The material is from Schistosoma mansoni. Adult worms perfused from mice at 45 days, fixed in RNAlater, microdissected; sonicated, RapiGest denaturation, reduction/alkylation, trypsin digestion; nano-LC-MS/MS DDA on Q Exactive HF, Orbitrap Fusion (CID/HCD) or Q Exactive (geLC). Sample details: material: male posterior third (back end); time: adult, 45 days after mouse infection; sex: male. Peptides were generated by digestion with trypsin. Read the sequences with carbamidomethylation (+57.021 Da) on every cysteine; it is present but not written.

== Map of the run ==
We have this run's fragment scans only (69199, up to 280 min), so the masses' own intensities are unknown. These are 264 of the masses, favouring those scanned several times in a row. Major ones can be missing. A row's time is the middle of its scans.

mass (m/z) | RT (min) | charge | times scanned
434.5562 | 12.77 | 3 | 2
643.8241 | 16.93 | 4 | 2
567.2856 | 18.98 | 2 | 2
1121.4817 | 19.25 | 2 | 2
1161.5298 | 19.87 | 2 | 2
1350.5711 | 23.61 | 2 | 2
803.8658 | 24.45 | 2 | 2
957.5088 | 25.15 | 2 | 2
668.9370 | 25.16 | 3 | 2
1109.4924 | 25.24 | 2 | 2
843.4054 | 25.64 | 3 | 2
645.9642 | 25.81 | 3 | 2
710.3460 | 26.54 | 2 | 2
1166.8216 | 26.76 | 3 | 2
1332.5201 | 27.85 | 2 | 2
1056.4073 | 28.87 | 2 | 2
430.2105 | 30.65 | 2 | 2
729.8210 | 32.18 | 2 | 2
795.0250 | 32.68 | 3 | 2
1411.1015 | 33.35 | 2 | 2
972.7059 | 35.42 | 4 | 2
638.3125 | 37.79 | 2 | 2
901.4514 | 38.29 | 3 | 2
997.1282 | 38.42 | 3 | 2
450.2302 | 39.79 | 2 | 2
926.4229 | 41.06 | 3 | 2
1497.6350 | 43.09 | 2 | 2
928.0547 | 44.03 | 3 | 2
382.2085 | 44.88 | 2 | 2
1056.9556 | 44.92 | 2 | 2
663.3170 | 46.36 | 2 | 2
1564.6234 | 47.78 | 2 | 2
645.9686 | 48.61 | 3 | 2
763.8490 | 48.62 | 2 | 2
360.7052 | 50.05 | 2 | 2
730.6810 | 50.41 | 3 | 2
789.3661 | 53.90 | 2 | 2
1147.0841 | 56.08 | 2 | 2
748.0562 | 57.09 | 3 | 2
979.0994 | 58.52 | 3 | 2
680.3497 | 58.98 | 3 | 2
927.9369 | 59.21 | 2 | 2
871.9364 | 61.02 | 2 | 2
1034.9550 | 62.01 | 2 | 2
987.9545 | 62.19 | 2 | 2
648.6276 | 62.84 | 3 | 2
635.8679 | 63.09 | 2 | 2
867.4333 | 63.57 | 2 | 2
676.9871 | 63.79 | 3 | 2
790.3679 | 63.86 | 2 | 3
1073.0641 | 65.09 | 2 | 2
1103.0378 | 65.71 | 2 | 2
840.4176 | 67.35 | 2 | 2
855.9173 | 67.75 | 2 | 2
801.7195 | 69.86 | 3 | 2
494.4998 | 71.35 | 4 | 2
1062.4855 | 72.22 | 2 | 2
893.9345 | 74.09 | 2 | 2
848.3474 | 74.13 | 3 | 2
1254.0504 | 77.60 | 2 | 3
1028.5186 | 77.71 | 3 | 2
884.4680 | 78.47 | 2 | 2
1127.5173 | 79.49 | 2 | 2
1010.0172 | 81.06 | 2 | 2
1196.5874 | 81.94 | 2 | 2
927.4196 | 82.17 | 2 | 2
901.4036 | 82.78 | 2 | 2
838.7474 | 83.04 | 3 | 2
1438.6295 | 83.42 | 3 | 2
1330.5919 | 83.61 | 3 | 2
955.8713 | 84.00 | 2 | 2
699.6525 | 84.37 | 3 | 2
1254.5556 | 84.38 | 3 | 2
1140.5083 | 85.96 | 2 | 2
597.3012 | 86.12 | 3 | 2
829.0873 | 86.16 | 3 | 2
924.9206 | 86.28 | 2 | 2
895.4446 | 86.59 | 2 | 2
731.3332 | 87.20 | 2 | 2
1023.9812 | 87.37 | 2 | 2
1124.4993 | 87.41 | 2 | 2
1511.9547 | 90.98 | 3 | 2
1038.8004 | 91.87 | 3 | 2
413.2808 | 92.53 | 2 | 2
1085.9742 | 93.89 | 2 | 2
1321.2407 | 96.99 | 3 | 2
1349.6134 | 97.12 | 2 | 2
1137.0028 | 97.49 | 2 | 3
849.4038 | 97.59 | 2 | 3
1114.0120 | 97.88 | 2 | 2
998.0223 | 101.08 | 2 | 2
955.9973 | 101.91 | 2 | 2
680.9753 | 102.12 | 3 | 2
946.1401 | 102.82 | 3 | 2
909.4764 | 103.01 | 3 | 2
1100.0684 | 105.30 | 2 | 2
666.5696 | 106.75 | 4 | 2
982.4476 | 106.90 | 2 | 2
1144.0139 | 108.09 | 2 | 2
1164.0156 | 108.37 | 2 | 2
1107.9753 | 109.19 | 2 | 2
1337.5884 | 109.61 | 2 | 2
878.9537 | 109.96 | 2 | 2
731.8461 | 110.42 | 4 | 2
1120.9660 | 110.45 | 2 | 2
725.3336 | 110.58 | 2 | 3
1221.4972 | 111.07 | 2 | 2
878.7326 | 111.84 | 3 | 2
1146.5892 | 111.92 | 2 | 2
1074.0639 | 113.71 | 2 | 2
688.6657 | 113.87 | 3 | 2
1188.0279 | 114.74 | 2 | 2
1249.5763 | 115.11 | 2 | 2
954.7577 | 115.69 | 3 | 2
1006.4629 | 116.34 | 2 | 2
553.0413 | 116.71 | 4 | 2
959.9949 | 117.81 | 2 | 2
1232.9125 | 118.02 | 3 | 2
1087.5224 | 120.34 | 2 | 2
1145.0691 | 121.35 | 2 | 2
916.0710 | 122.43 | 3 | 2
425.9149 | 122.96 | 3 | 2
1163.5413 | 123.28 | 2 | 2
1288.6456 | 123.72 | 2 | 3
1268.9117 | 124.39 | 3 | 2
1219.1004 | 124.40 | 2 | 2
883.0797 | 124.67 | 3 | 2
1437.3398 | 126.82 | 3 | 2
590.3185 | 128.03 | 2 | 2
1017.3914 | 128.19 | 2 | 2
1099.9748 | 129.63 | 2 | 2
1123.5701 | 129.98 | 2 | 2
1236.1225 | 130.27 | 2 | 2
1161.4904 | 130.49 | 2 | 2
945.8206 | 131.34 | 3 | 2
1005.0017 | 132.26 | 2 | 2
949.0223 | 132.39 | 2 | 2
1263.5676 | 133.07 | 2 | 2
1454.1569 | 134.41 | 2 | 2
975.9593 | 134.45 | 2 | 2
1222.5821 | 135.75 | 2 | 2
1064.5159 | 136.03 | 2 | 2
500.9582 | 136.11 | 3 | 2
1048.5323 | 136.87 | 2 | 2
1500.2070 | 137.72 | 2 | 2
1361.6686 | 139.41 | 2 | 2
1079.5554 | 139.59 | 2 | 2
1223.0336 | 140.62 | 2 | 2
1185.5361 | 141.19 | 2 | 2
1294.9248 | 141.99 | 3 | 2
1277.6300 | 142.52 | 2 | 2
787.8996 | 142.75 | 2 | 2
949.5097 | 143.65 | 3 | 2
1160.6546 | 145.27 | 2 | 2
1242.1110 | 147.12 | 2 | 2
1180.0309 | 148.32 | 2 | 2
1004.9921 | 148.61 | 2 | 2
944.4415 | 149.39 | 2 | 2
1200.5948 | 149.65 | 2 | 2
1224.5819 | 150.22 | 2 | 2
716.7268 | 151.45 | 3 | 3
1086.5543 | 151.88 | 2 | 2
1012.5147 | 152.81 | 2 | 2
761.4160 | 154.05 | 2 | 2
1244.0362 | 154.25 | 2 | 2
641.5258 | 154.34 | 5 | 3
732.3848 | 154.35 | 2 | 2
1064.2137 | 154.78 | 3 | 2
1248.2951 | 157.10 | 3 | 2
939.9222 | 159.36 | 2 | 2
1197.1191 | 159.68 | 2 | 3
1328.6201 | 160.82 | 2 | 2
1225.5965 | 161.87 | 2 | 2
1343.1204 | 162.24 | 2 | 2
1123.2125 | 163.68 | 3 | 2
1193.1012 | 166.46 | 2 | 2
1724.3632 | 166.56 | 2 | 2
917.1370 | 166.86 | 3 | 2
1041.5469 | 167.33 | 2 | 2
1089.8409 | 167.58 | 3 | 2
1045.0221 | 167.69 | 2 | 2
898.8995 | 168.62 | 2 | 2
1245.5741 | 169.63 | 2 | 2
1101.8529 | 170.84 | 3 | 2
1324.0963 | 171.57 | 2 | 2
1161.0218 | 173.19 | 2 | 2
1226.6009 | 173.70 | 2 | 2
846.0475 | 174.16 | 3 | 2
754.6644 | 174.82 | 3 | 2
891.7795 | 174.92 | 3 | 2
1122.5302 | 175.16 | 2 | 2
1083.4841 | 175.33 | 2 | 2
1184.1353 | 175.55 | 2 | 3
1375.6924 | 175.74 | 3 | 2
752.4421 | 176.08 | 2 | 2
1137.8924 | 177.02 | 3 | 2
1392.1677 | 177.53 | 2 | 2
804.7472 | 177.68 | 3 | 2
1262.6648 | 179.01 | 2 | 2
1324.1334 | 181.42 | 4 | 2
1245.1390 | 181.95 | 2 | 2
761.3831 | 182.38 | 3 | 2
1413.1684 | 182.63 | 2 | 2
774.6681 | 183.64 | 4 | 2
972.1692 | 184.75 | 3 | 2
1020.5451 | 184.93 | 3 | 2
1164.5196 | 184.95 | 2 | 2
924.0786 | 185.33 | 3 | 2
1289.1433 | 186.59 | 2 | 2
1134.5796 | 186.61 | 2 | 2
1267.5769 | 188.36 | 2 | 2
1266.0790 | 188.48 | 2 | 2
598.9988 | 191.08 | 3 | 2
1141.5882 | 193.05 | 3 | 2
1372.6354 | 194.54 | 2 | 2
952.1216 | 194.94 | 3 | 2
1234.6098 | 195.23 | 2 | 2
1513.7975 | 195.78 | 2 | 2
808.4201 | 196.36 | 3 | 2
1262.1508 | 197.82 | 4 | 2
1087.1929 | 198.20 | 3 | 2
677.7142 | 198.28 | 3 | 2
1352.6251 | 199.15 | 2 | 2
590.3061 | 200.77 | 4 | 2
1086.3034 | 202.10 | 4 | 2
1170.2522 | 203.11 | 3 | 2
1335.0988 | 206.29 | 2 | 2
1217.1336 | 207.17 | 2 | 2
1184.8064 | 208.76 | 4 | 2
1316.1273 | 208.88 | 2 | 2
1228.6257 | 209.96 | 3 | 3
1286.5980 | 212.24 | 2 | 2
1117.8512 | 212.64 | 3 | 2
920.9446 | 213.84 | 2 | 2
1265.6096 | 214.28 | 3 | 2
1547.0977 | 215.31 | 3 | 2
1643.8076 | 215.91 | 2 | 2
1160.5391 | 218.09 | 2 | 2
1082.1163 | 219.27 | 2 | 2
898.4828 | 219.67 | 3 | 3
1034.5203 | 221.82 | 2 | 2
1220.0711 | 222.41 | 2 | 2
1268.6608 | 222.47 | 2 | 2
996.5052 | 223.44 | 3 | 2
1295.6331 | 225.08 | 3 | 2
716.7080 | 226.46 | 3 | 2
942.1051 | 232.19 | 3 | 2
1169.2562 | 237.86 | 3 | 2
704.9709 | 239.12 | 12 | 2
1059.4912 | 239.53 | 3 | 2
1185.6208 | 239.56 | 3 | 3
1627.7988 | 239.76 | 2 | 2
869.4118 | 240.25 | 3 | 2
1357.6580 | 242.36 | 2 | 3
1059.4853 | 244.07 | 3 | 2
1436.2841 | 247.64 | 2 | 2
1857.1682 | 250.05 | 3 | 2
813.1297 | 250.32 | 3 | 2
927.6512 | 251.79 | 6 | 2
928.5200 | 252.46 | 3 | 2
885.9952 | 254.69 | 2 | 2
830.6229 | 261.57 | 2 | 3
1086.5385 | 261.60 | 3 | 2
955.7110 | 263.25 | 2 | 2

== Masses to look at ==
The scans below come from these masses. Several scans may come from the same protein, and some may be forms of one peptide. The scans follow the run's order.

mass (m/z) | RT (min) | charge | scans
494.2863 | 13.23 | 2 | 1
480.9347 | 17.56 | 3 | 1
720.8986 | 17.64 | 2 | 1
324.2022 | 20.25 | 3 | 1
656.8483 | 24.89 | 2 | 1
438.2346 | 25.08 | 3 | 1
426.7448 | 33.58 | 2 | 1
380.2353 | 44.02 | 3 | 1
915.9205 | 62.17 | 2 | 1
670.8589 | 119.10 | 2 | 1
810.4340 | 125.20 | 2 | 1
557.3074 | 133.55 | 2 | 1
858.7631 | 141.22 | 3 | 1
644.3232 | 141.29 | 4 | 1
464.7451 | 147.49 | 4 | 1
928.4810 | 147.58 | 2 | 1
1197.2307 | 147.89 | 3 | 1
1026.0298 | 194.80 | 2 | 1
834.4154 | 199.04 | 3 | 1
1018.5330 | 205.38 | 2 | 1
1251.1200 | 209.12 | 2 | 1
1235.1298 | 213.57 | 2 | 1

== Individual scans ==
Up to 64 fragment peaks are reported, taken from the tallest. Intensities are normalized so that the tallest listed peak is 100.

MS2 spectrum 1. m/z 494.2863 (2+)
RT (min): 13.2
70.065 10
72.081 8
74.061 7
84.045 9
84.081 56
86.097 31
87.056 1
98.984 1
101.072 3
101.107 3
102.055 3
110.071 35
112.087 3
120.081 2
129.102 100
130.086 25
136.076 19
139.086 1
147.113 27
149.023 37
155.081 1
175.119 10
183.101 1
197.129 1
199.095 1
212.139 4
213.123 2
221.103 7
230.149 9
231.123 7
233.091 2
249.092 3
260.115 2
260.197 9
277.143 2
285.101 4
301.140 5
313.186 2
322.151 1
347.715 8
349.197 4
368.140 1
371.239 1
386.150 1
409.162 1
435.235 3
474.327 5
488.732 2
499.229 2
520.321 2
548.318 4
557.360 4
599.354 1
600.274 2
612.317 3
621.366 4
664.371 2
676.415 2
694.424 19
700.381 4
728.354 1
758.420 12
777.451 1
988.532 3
Best match: TKHM[+15.9949]TLLK
Estimated confidence: 0.99
Source protein: 40S ribosomal protein S15 (G4VJN9)
Peaks accounted for: {"y1-H2O+": 129.102, "immonium K-NH3": 84.081, "immonium H": 110.071, "immonium L/I": 86.097, "y1+": 147.113, "y1-NH3+": 130.086, "y6-CH4SO+": 694.424, "y6+": 758.420, "b2+": 230.149, "y2+": 260.197, "a1+": 74.061, "y4+": 474.327, "y5-CH4SO+": 557.360, "b3-H2O+": 349.197, "b2-H2O+": 212.139, "y5+": 621.366, "immonium K": 101.107, "internal-HM[+15.9949]TL": 499.229, "b2-NH3+": 213.123, "internal-HM[+15.9949]T-H2O": 368.140, "internal-HM[+15.9949]T": 386.150}

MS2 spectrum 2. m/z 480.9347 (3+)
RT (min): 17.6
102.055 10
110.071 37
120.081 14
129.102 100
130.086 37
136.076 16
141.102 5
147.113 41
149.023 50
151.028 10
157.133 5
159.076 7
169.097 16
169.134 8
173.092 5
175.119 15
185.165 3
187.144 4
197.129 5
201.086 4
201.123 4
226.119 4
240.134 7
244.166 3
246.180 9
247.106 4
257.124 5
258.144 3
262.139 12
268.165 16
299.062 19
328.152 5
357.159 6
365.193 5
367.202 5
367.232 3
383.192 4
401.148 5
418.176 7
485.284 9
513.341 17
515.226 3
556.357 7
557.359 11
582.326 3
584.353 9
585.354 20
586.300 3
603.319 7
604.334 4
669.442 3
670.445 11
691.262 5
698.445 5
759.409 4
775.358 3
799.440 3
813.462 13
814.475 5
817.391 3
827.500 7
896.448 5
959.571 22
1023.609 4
Best match: KECPVGEKPAVVK
Estimated confidence: 0.99
Source protein: 40S ribosomal protein S15 (G4VJN9)
Peaks accounted for: {"y1-H2O+": 129.102, "y1+": 147.113, "y1-NH3+": 130.086, "y5+": 513.341, "immonium E": 102.055, "y2+": 246.180, "y8+": 827.500, "b2-H2O+": 240.134, "b3+": 418.176, "b3-NH3+": 401.148, "y10+": 1023.609, "b2+": 258.144, "b4+": 515.226}

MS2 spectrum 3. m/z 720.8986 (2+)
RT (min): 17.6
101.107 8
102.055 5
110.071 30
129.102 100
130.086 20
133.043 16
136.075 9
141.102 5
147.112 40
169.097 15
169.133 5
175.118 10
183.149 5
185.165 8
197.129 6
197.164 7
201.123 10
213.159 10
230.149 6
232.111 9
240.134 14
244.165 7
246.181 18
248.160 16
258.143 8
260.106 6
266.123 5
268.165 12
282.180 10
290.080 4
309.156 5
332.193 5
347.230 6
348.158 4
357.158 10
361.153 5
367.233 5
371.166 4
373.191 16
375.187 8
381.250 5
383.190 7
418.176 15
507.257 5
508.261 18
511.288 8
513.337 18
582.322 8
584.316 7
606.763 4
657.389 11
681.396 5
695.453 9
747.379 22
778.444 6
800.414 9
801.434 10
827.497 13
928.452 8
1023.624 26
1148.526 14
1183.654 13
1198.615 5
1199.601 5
Same neutral mass as scan 2, in a different charge state and at about the same time. Shared peaks include scan 2's b2+, b3+, y1+, y2+, y5+, y8+ and y10+.
Best match: KECPVGEKPAVVK
Estimated confidence: 0.99
Source protein: 40S ribosomal protein S15 (G4VJN9)
Peaks accounted for: {"y1-H2O+": 129.102, "y1+": 147.112, "y10+": 1023.624, "y1-NH3+": 130.086, "y5+": 513.337, "y2+": 246.181, "immonium C(cam)": 133.043, "b3+": 418.176, "b2-H2O+": 240.134, "y8+": 827.497, "y11+": 1183.654, "internal-PAV": 268.165, "internal-CPV": 357.158, "internal-PVGEK": 511.288, "b8+": 928.452, "a1+": 101.107, "b2+": 258.143, "internal-PVGE": 383.190, "a2+": 230.149, "immonium E": 102.055, "internal-PAVV": 367.233}

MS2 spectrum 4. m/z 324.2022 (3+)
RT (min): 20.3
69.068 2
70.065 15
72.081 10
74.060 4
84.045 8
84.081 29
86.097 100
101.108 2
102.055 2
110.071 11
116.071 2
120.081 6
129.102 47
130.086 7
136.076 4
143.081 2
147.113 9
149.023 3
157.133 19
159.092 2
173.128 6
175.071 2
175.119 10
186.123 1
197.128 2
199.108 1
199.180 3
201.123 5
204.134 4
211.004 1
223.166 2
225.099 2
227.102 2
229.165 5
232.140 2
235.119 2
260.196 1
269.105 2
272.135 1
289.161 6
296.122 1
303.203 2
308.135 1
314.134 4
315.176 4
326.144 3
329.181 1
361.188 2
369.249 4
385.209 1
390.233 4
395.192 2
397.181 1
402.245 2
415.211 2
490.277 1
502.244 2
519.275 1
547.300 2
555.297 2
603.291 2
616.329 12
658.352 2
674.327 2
Best match: LLKPESVGK
Estimated confidence: 0.99
Source protein: Proliferation-associated protein 2G4, 38kDa (M24 family) (A0A3Q0KPU0)
Peaks accounted for: {"immonium L/I": 86.097, "y1-H2O+": 129.102, "immonium K-NH3": 84.081, "immonium P": 70.065, "y6+": 616.329, "immonium V": 72.081, "y1+": 147.113, "immonium E-H2O": 84.045, "y1-NH3+": 130.086, "y1++": 74.060, "y2+": 204.134, "y4+": 390.233, "internal-PES": 314.134, "a2+": 199.180, "internal-PE": 227.102, "immonium E": 102.055, "y3+": 303.203, "y5-NH3+": 502.244, "immonium K": 101.108, "y2-H2O+": 186.123, "y5+": 519.275, "internal-PE-CO": 199.108, "internal-PES-H2O": 296.122}

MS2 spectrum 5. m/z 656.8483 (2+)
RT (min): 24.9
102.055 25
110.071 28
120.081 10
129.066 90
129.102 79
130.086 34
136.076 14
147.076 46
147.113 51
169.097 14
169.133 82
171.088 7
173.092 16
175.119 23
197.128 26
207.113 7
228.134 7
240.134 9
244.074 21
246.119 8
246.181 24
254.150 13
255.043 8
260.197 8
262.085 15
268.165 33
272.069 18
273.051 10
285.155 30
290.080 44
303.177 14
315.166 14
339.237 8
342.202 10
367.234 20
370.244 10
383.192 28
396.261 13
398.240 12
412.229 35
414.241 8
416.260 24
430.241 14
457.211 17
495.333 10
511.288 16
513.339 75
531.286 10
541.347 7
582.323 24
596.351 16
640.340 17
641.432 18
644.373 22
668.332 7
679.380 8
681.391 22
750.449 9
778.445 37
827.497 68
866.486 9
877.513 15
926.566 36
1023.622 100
Against scan 2, the neutral mass is about 128.10 Da lighter. Recurring here: that scan's y1+, y2+, y5+, y8+ and y10+. Moved by the same mass: scan 2's b3+ to 290.080 (b2+ here).
Best match: ECPVGEKPAVVK
Estimated confidence: 0.99
Source protein: 40S ribosomal protein S15 (G4VJN9)
Peaks accounted for: {"y10+": 1023.622, "y1-H2O+": 129.102, "y5+": 513.339, "y8+": 827.497, "y1+": 147.113, "b2+": 290.080, "y9+": 926.566, "y1-NH3+": 130.086, "internal-PAV": 268.165, "internal-PVGE": 383.192, "a1+": 102.055, "y2+": 246.181, "internal-PAVV": 367.234, "b2-H2O+": 272.069, "y6+": 641.432, "internal-PVGEK": 511.288, "a2+": 262.085, "internal-GEK": 315.166, "internal-KPAV": 396.261, "internal-PVG": 254.150}

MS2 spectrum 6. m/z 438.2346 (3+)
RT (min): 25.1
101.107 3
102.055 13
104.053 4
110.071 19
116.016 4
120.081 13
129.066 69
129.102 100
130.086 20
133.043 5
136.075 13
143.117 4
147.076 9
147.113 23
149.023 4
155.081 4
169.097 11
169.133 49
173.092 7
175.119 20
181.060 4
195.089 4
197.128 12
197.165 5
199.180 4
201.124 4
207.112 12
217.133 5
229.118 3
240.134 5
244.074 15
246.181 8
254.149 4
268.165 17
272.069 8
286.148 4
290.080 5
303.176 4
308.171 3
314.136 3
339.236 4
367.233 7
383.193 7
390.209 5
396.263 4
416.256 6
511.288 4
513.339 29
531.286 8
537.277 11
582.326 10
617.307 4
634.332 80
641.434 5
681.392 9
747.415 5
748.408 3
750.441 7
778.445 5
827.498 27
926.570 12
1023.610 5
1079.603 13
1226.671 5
The same neutral mass as scan 5, at another charge and at about the same time. Recurring here: scan 5's b2+, y1+, y2+, y5+, y6+, y8+, y9+ and y10+.
Best match: ECPVGEKPAVVK
Estimated confidence: 0.99
Source protein: 40S ribosomal protein S15 (G4VJN9)
Peaks accounted for: {"y1-H2O+": 129.102, "y5+": 513.339, "y8+": 827.498, "y1+": 147.113, "y1-NH3+": 130.086, "a1+": 102.055, "y9+": 926.570, "b2-H2O+": 272.069, "y2+": 246.181, "y10+": 1023.610, "y6+": 641.434, "b2+": 290.080, "immonium C(cam)": 133.043, "immonium K": 101.107}

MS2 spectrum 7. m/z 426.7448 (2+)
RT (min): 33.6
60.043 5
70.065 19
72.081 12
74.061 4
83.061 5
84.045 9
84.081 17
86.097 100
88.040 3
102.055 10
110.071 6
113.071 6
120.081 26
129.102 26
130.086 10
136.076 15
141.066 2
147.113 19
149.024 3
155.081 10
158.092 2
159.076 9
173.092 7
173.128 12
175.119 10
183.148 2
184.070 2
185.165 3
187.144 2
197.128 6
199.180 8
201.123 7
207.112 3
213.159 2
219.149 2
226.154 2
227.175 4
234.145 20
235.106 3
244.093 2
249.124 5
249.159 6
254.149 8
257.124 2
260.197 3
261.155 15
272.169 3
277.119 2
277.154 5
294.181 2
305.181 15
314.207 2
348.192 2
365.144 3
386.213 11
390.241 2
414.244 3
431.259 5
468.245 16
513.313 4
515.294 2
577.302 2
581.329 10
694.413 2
Best match: ASLLYASK
Estimated confidence: 0.99
Source protein: Cytochrome b-c1 complex subunit 7 (O01374)
Peaks accounted for: {"immonium L/I": 86.097, "y1-H2O+": 129.102, "y2+": 234.145, "y1+": 147.113, "immonium K-NH3": 84.081, "y4+": 468.245, "y3+": 305.181, "immonium Y": 136.076, "internal-SL-CO": 173.128, "y5+": 581.329, "y1-NH3+": 130.086, "b2+": 159.076, "internal-LL-CO": 199.180, "b3-H2O+": 254.149, "internal-SL": 201.123, "internal-LY-CO": 249.159, "internal-LY": 277.154, "immonium S": 60.043, "internal-LL": 227.175, "internal-YA-CO": 207.112, "internal-YA": 235.106, "internal-SLL": 314.207, "b2-H2O+": 141.066, "internal-LYA": 348.192, "y6+": 694.413, "internal-LLY": 390.241}

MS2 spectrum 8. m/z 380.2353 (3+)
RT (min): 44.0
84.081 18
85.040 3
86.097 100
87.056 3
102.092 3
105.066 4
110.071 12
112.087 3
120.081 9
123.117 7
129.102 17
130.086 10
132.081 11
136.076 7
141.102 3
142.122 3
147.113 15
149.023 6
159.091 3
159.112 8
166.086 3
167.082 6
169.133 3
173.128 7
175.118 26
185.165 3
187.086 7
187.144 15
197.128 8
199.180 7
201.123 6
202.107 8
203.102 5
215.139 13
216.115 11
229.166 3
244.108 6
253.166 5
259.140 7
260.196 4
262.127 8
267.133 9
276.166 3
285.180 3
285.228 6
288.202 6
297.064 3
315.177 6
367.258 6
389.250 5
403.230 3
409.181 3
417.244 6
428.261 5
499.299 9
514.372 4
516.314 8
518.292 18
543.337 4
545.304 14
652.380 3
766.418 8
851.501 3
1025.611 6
Best match: LLRPGVENLK
Estimated confidence: 0.90
Source protein: Proliferation-associated protein 2G4, 38kDa (M24 family) (A0A3Q0KPU0)
Peaks accounted for: {"immonium L/I": 86.097, "immonium K-NH3": 84.081, "y1-H2O+": 129.102, "y1+": 147.113, "y1-NH3+": 130.086, "a2+": 199.180, "y9+": 1025.611, "y2+": 260.196, "immonium N": 87.056, "immonium R-NH3": 112.087}

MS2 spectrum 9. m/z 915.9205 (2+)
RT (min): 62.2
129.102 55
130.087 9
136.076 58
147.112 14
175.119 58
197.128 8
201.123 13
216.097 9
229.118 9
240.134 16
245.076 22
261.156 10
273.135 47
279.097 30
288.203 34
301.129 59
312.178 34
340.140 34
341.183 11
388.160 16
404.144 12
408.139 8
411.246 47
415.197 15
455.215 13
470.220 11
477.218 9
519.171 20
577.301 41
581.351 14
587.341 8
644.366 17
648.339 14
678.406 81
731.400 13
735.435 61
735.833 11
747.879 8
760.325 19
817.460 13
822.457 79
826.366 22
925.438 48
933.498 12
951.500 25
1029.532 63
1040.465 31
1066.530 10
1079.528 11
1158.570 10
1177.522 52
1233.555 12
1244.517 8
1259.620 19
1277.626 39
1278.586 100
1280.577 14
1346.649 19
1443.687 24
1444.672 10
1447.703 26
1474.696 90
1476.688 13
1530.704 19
Best match: HYSPIDEEESGPTEIK
Estimated confidence: 0.99
Source protein: Proliferation-associated protein 2G4, 38kDa (M24 family) (A0A3Q0KPU0)
Peaks accounted for: {"b2+": 301.129, "immonium Y": 136.076, "y1-H2O+": 129.102, "a2+": 273.135, "y13+": 1443.687, "y14+": 1530.704, "y12+": 1346.649, "y6+": 644.366, "b3+": 388.160, "y1+": 147.112, "y7+": 731.400, "y11+": 1233.555, "y1-NH3+": 130.087, "b11+": 1244.517, "y5+": 587.341}

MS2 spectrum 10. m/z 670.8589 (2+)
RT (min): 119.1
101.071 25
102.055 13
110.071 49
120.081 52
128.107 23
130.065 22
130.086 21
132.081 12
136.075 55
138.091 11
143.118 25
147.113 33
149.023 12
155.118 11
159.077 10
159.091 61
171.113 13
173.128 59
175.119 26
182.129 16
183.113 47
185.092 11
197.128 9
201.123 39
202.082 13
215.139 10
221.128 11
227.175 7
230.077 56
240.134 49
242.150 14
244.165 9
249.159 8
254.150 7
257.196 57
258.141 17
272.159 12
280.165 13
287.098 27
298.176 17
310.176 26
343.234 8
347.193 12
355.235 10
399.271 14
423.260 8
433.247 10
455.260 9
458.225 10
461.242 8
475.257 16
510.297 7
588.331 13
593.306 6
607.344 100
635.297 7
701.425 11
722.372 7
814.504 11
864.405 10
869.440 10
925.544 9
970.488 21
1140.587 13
Best match: VTGLTFDPSLYK
Estimated confidence: 0.99
Source protein: Proliferation-associated protein 2G4, 38kDa (M24 family) (A0A3Q0KPU0)
Peaks accounted for: {"y5+": 607.344, "a2+": 173.128, "immonium Y": 136.075, "immonium F": 120.081, "b3-H2O+": 240.134, "b2-H2O+": 183.113, "b2+": 201.123, "y1+": 147.113, "y2+": 310.176, "internal-GL-CO": 143.118, "y1-NH3+": 130.086, "y8+": 970.488, "internal-PSL": 298.176, "internal-GL": 171.113, "y10+": 1140.587, "internal-PSL-H2O": 280.165, "internal-TGL": 272.159, "internal-PS": 185.092, "y7+": 869.440, "internal-TG": 159.077, "internal-LT": 215.139, "internal-LT-H2O": 197.128, "internal-PSLY": 461.242, "y3+": 423.260, "y6+": 722.372, "y4+": 510.297, "internal-TGL-H2O": 254.150}

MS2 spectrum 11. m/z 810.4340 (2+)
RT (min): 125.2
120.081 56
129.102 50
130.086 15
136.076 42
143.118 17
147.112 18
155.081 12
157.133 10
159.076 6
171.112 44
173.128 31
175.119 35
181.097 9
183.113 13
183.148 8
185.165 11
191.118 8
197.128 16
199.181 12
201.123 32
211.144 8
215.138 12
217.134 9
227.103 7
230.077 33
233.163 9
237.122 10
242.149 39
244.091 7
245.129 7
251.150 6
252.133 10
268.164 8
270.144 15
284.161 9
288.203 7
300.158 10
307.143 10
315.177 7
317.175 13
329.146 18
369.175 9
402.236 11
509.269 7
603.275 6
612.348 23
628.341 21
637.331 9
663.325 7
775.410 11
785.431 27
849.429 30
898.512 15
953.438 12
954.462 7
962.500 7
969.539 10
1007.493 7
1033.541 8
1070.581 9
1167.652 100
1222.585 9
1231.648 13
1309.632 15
Best match: GIAFPTAISVNNM[+15.9949]IR
Estimated confidence: 0.99
Source protein: Proliferation-associated protein 2G4, 38kDa (M24 family) (A0A3Q0KPU0)
Peaks accounted for: {"y11-CH4SO+": 1167.652, "immonium F": 120.081, "b2+": 171.112, "b3+": 242.149, "y1+": 175.119, "y7+": 849.429, "a2+": 143.118, "internal-PTA": 270.144, "y8-CH4SO+": 898.512, "y11+": 1231.648, "internal-PTA-H2O": 252.133, "y9+": 1033.541, "y2+": 288.203, "y8+": 962.500, "y5+": 663.325}

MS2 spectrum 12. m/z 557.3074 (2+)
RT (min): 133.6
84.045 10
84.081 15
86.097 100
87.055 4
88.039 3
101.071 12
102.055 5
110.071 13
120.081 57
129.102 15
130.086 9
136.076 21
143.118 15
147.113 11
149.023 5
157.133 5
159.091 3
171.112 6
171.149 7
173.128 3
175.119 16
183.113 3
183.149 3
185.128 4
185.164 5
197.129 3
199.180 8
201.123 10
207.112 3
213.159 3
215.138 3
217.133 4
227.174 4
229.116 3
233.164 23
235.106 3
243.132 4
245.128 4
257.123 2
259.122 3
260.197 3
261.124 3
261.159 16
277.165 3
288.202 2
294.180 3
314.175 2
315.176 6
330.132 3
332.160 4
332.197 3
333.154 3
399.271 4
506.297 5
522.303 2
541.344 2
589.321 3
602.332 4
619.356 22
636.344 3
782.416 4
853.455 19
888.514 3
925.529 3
Best match: FLAYPFSLR
Estimated confidence: 0.99
Source protein: Proliferation-associated protein 2G4, 38kDa (M24 family) (A0A3Q0KPU0)
Peaks accounted for: {"immonium L/I": 86.097, "immonium F": 120.081, "a2+": 233.164, "y5+": 619.356, "immonium Y": 136.076, "y7+": 853.455, "y1+": 175.119, "b2+": 261.159, "internal-SL": 201.123, "internal-LA-CO": 157.133, "y6+": 782.416, "internal-AYP": 332.160, "internal-LA": 185.128, "internal-PF": 245.128, "internal-PF-CO": 217.133, "y5-NH3+": 602.332, "internal-SL-CO": 173.128, "b3+": 332.197, "internal-YP": 261.124, "internal-SL-H2O": 183.113, "internal-AY-CO": 207.112, "internal-AY": 235.106, "y4+": 522.303, "y2+": 288.202}

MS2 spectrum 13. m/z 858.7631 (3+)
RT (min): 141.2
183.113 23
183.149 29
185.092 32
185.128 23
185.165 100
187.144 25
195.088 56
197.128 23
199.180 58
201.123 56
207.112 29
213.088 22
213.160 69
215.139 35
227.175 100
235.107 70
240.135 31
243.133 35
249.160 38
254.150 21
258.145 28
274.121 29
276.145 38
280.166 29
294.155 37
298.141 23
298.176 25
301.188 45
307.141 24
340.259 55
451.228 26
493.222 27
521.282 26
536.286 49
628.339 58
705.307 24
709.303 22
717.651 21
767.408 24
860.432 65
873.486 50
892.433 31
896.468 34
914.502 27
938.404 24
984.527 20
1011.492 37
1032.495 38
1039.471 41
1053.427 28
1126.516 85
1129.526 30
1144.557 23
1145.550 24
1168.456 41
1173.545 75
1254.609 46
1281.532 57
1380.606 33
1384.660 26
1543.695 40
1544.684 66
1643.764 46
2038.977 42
Best match: HGVIEPLSVVCEKDDEFVAQFR
Estimated confidence: 0.90
Source protein: Proliferation-associated protein 2G4, 38kDa (M24 family) (A0A3Q0KPU0)
Peaks accounted for: {"y9+": 1126.516, "b2+": 195.088, "b5+": 536.286, "y10+": 1254.609, "y17+": 2038.977, "y12+": 1543.695, "b3-H2O+": 276.145, "b3+": 294.155, "y8+": 1011.492, "y7+": 896.468, "internal-PLS-H2O": 280.166, "b9-H2O+": 914.502, "y4+": 521.282, "internal-PLS": 298.176, "y6+": 767.408}

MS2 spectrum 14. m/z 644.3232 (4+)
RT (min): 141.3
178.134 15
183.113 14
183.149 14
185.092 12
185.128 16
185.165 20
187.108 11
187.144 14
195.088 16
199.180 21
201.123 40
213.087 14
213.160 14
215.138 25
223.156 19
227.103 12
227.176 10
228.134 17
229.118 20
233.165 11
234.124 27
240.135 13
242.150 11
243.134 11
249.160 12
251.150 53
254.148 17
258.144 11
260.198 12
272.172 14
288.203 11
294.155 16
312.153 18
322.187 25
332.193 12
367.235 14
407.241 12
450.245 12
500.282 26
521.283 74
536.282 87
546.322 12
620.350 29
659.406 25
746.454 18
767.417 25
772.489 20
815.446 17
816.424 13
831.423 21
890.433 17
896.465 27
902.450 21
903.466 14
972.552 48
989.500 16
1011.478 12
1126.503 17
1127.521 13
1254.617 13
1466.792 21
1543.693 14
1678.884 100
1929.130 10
The same neutral mass as scan 13, at another charge and at about the same time. Shared peaks include that scan's b5+, y4+, y6+, y7+, y8+, y9+, y10+ and y12+.
Best match: HGVIEPLSVVCEKDDEFVAQFR
Estimated confidence: 0.99
Source protein: Proliferation-associated protein 2G4, 38kDa (M24 family) (A0A3Q0KPU0)
Peaks accounted for: {"b5+": 536.282, "y4+": 521.283, "y5+": 620.350, "y7+": 896.465, "y6+": 767.417, "y2+": 322.187, "b8-H2O+": 815.446, "y9+": 1126.503, "b3+": 294.155, "b2+": 195.088, "y12+": 1543.693, "y10+": 1254.617, "y8+": 1011.478, "b4+": 407.241, "y3+": 450.245}

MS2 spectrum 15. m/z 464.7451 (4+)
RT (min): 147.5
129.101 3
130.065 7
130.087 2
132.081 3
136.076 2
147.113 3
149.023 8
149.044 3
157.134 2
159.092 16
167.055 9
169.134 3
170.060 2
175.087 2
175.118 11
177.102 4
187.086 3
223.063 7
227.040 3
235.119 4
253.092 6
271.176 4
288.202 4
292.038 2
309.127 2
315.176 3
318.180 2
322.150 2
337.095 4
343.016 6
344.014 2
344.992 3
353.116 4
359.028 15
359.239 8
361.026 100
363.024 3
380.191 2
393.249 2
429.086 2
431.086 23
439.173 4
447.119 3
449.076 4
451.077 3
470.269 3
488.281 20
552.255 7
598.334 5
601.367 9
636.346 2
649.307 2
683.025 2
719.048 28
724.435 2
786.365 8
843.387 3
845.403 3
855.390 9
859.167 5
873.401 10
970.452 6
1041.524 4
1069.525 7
Best match: HDWLPHSPVWLEALR
Estimated confidence: 0.99
Source protein: Cytochrome b-c1 complex subunit 7 (O01374)
Peaks accounted for: {"y4+": 488.281, "immonium W": 159.092, "y1+": 175.118, "b7+": 873.401, "b7-H2O+": 855.390, "y5+": 601.367, "b6+": 786.365, "y3+": 359.239, "b4+": 552.255, "b9+": 1069.525, "b2+": 253.092, "b8+": 970.452, "y2-NH3+": 271.176, "y2+": 288.202, "a9+": 1041.524, "b3+": 439.173, "y4-H2O+": 470.269, "a7+": 845.403, "b5+": 649.307, "internal-PHS": 322.150}

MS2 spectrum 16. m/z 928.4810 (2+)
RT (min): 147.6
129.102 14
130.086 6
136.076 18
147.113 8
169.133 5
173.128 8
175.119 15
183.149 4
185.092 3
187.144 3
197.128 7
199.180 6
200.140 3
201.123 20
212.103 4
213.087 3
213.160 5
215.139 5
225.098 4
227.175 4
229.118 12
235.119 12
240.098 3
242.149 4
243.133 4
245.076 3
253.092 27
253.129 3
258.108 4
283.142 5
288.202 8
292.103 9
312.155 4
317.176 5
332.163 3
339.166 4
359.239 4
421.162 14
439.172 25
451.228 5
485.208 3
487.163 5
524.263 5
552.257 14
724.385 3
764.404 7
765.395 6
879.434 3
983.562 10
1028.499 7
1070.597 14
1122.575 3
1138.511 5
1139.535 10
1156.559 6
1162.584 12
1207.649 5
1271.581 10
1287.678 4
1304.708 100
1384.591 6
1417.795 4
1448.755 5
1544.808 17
Same neutral mass as scan 15, in a different charge state and at about the same time. Shared peaks include scan 15's b2+, b3+, b4+, y1+, y2+ and y3+.
Best match: HDWLPHSPVWLEALR
Estimated confidence: 0.99
Source protein: Cytochrome b-c1 complex subunit 7 (O01374)
Peaks accounted for: {"y11+": 1304.708, "b2+": 253.092, "b3+": 439.172, "y1+": 175.119, "y9+": 1070.597, "b4+": 552.257, "b3-H2O+": 421.162, "internal-PH": 235.119, "y8+": 983.562, "y2+": 288.202, "internal-PV": 197.128, "internal-LE-CO": 215.139, "internal-PV-CO": 169.133, "y10+": 1207.649, "a4+": 524.263, "y12+": 1417.795, "y11-NH3+": 1287.678, "y3+": 359.239, "a2+": 225.098, "internal-LE": 243.133, "internal-SP": 185.092}

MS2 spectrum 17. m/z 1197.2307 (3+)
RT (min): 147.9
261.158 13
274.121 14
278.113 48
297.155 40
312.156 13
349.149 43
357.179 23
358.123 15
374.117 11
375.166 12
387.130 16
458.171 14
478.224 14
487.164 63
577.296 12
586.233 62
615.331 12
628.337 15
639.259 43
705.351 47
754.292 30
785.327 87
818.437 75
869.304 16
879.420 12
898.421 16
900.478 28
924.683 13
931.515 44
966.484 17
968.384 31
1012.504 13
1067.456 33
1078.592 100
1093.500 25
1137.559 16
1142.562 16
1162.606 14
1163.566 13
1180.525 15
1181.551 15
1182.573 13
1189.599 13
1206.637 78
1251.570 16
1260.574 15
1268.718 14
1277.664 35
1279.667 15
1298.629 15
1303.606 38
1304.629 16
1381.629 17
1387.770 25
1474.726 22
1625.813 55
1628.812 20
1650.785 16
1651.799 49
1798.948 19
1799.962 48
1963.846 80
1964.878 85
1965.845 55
Best match: unassigned

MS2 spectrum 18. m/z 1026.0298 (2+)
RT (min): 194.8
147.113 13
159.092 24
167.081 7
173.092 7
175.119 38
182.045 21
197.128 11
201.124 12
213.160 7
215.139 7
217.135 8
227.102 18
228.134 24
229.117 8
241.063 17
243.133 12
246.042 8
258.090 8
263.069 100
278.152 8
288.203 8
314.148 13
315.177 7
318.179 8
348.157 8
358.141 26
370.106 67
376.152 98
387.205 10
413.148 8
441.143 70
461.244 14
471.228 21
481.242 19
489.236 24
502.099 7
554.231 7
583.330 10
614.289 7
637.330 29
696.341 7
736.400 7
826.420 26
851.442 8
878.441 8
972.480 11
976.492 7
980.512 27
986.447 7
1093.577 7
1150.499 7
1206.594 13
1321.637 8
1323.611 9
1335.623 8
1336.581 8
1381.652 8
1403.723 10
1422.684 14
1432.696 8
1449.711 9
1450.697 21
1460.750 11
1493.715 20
Best match: DM[+15.9949]IILPEMIGSVVGVYNGK
Estimated confidence: 0.90
Source protein: 40S ribosomal protein S15 (G4VJN9)
Peaks accounted for: {"b2+": 263.069, "b3+": 376.152, "y6+": 637.330, "b3-H2O+": 358.141, "b4+": 489.236, "b4-H2O+": 471.228, "y4+": 481.242, "a4+": 461.244, "y1+": 147.113, "a3+": 348.157, "y3+": 318.179, "y7+": 736.400}

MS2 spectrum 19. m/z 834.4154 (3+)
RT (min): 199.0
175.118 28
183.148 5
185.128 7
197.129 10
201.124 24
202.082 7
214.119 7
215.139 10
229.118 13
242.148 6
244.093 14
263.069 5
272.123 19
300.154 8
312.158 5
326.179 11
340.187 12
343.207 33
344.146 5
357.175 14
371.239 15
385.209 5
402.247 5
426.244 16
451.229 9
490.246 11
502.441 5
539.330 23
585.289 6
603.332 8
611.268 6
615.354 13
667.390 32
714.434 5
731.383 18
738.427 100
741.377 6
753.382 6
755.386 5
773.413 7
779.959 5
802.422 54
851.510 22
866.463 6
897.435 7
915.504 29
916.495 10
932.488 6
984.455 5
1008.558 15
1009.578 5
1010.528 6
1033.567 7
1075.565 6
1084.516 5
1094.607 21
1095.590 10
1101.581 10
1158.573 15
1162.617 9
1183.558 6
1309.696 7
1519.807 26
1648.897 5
Best match: GVDLDQLLDM[+15.9949]NLDQIAQLM[+15.9949]PAR
Estimated confidence: 0.99
Source protein: 40S ribosomal protein S15 (G4VJN9)
Peaks accounted for: {"y7-CH4SO+": 738.427, "y7+": 802.422, "y3+": 343.207, "y6-CH4SO+": 667.390, "y8+": 915.504, "y1+": 175.118, "y5-CH4SO+": 539.330, "y8-CH4SO+": 851.510, "b3+": 272.123, "y6+": 731.383, "y4-CH4SO+": 426.244, "internal-LDQ": 357.175, "y3-NH3+": 326.179, "y4+": 490.246, "y5+": 603.332, "b6-NH3+": 611.268, "b7+": 741.377, "b4+": 385.209, "internal-DLD": 344.146}

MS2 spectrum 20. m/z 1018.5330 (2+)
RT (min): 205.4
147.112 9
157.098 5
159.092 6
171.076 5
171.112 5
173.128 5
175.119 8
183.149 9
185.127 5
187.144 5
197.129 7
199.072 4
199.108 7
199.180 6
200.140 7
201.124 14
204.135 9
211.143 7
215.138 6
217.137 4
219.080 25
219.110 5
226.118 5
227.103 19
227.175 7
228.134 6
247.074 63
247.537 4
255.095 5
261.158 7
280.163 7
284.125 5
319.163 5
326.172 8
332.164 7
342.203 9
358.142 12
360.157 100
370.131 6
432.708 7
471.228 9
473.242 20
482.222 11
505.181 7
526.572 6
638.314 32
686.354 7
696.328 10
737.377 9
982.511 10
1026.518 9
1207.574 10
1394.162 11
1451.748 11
Best match: DMIILPEMIGSVVGVYN[+0.9840]GK
Estimated confidence: 0.98
Source protein: 40S ribosomal protein S15 (G4VJN9)
Peaks accounted for: {"b3+": 360.157, "b2+": 247.074, "y6+": 638.314, "a2+": 219.080, "b4+": 473.242, "internal-PE": 227.103, "internal-PEM": 358.142, "y4+": 482.222, "internal-LPEM": 471.228, "internal-LP-CO": 183.149, "y2+": 204.135, "y7+": 737.377, "y1+": 147.112, "internal-II": 227.175, "a3+": 332.164, "internal-LP": 211.143, "internal-PE-CO": 199.108, "internal-II-CO": 199.180, "y3+": 319.163, "internal-VG": 157.098, "internal-IG": 171.112}

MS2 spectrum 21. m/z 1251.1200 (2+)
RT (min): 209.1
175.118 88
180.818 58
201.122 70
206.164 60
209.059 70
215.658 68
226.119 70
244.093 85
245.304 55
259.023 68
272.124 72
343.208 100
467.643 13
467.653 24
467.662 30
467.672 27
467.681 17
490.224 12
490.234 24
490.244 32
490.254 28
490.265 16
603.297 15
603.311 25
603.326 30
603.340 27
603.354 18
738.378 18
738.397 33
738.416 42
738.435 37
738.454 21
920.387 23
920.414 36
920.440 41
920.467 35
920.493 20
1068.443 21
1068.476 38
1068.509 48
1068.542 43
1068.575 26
Same neutral mass as scan 19, in a different charge state, but 10 min later. Recurring here: scan 19's b3+, y1+, y3+, y4+ and y5+.
Best match: GVDLDQLLDM[+15.9949]NLDQIAQLM[+15.9949]PAR
Estimated confidence: 0.60
Source protein: 40S ribosomal protein S15 (G4VJN9), if the peptide is right
Peaks accounted for: {"y3+": 343.208, "y1+": 175.118, "b3+": 272.124, "y4+": 490.244, "y5+": 603.326}

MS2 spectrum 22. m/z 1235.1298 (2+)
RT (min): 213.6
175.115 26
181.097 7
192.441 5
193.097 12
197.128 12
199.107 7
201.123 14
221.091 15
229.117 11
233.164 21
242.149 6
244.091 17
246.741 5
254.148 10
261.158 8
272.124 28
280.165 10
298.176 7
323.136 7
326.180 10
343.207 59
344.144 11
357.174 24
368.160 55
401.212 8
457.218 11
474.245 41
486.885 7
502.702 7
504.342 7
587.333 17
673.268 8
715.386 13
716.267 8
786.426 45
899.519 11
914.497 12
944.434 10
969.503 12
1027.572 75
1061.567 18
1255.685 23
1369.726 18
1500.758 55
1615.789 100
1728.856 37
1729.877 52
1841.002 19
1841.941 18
Best match: GVDLDQLLDMNLDQIAQLMPAR
Estimated confidence: 0.99
Source protein: 40S ribosomal protein S15 (G4VJN9)
Peaks accounted for: {"y14+": 1615.789, "y9+": 1027.572, "y3+": 343.207, "y13+": 1500.758, "y7+": 786.426, "y4+": 474.245, "y15+": 1728.856, "b3+": 272.124, "internal-LDQ": 357.174, "y11+": 1255.685, "y12+": 1369.726, "y16+": 1841.941, "internal-DQ": 244.091, "y5+": 587.333, "internal-DL-CO": 201.123, "y6+": 715.386, "b9+": 969.503, "internal-DLD": 344.144, "internal-DL": 229.117, "y8+": 899.519, "y4-NH3+": 457.218, "y3-NH3+": 326.180, "internal-QL": 242.149}

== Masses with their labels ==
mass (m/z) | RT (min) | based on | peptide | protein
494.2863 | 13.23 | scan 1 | TKHM[+15.9949]TLLK | 40S ribosomal protein S15 (G4VJN9)
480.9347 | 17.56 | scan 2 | KECPVGEKPAVVK | 40S ribosomal protein S15 (G4VJN9)
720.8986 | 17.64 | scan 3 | KECPVGEKPAVVK | 40S ribosomal protein S15 (G4VJN9)
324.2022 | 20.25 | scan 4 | LLKPESVGK | Proliferation-associated protein 2G4, 38kDa (M24 family) (A0A3Q0KPU0)
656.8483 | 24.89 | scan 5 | ECPVGEKPAVVK | 40S ribosomal protein S15 (G4VJN9)
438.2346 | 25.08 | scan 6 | ECPVGEKPAVVK | 40S ribosomal protein S15 (G4VJN9)
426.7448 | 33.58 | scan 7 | ASLLYASK | Cytochrome b-c1 complex subunit 7 (O01374)
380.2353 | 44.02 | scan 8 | LLRPGVENLK | Proliferation-associated protein 2G4, 38kDa (M24 family) (A0A3Q0KPU0)
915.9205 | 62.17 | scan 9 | HYSPIDEEESGPTEIK | Proliferation-associated protein 2G4, 38kDa (M24 family) (A0A3Q0KPU0)
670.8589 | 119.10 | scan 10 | VTGLTFDPSLYK | Proliferation-associated protein 2G4, 38kDa (M24 family) (A0A3Q0KPU0)
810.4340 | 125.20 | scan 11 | GIAFPTAISVNNM[+15.9949]IR | Proliferation-associated protein 2G4, 38kDa (M24 family) (A0A3Q0KPU0)
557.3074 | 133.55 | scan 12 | FLAYPFSLR | Proliferation-associated protein 2G4, 38kDa (M24 family) (A0A3Q0KPU0)
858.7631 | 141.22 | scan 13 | HGVIEPLSVVCEKDDEFVAQFR | Proliferation-associated protein 2G4, 38kDa (M24 family) (A0A3Q0KPU0)
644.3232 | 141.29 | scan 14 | HGVIEPLSVVCEKDDEFVAQFR | Proliferation-associated protein 2G4, 38kDa (M24 family) (A0A3Q0KPU0)
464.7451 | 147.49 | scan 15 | HDWLPHSPVWLEALR | Cytochrome b-c1 complex subunit 7 (O01374)
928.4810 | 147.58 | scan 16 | HDWLPHSPVWLEALR | Cytochrome b-c1 complex subunit 7 (O01374)
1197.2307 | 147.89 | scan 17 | no label | -
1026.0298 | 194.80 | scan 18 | DM[+15.9949]IILPEMIGSVVGVYNGK | 40S ribosomal protein S15 (G4VJN9)
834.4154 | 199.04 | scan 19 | GVDLDQLLDM[+15.9949]NLDQIAQLM[+15.9949]PAR | 40S ribosomal protein S15 (G4VJN9)
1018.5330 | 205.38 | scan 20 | DMIILPEMIGSVVGVYN[+0.9840]GK | 40S ribosomal protein S15 (G4VJN9)
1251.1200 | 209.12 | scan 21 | GVDLDQLLDM[+15.9949]NLDQIAQLM[+15.9949]PAR (uncertain) | 40S ribosomal protein S15 (G4VJN9), if the peptide is right
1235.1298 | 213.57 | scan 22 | GVDLDQLLDMNLDQIAQLMPAR | 40S ribosomal protein S15 (G4VJN9)

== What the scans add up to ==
- Scans 1, 2, 3, 5, 6, 18, 19, 20 and 22: 5 peptides of 40S ribosomal protein S15 (G4VJN9). These scans cover residues 19-40, 51-58, 65-77 and 82-100 of its 145 residues. Scan 21 may belong here too.
- Scans 4, 8, 9, 10, 11, 12, 13 and 14: 7 peptides of Proliferation-associated protein 2G4, 38kDa (M24 family) (A0A3Q0KPU0). These scans cover residues 73-103, 158-167, 274-282, 300-321, 334-345 and 372-380 of its 383 residues.
- Scans 7, 15 and 16: 2 peptides of Cytochrome b-c1 complex subunit 7 (O01374). These scans cover residues 46-60 and 77-84 of its 130 residues.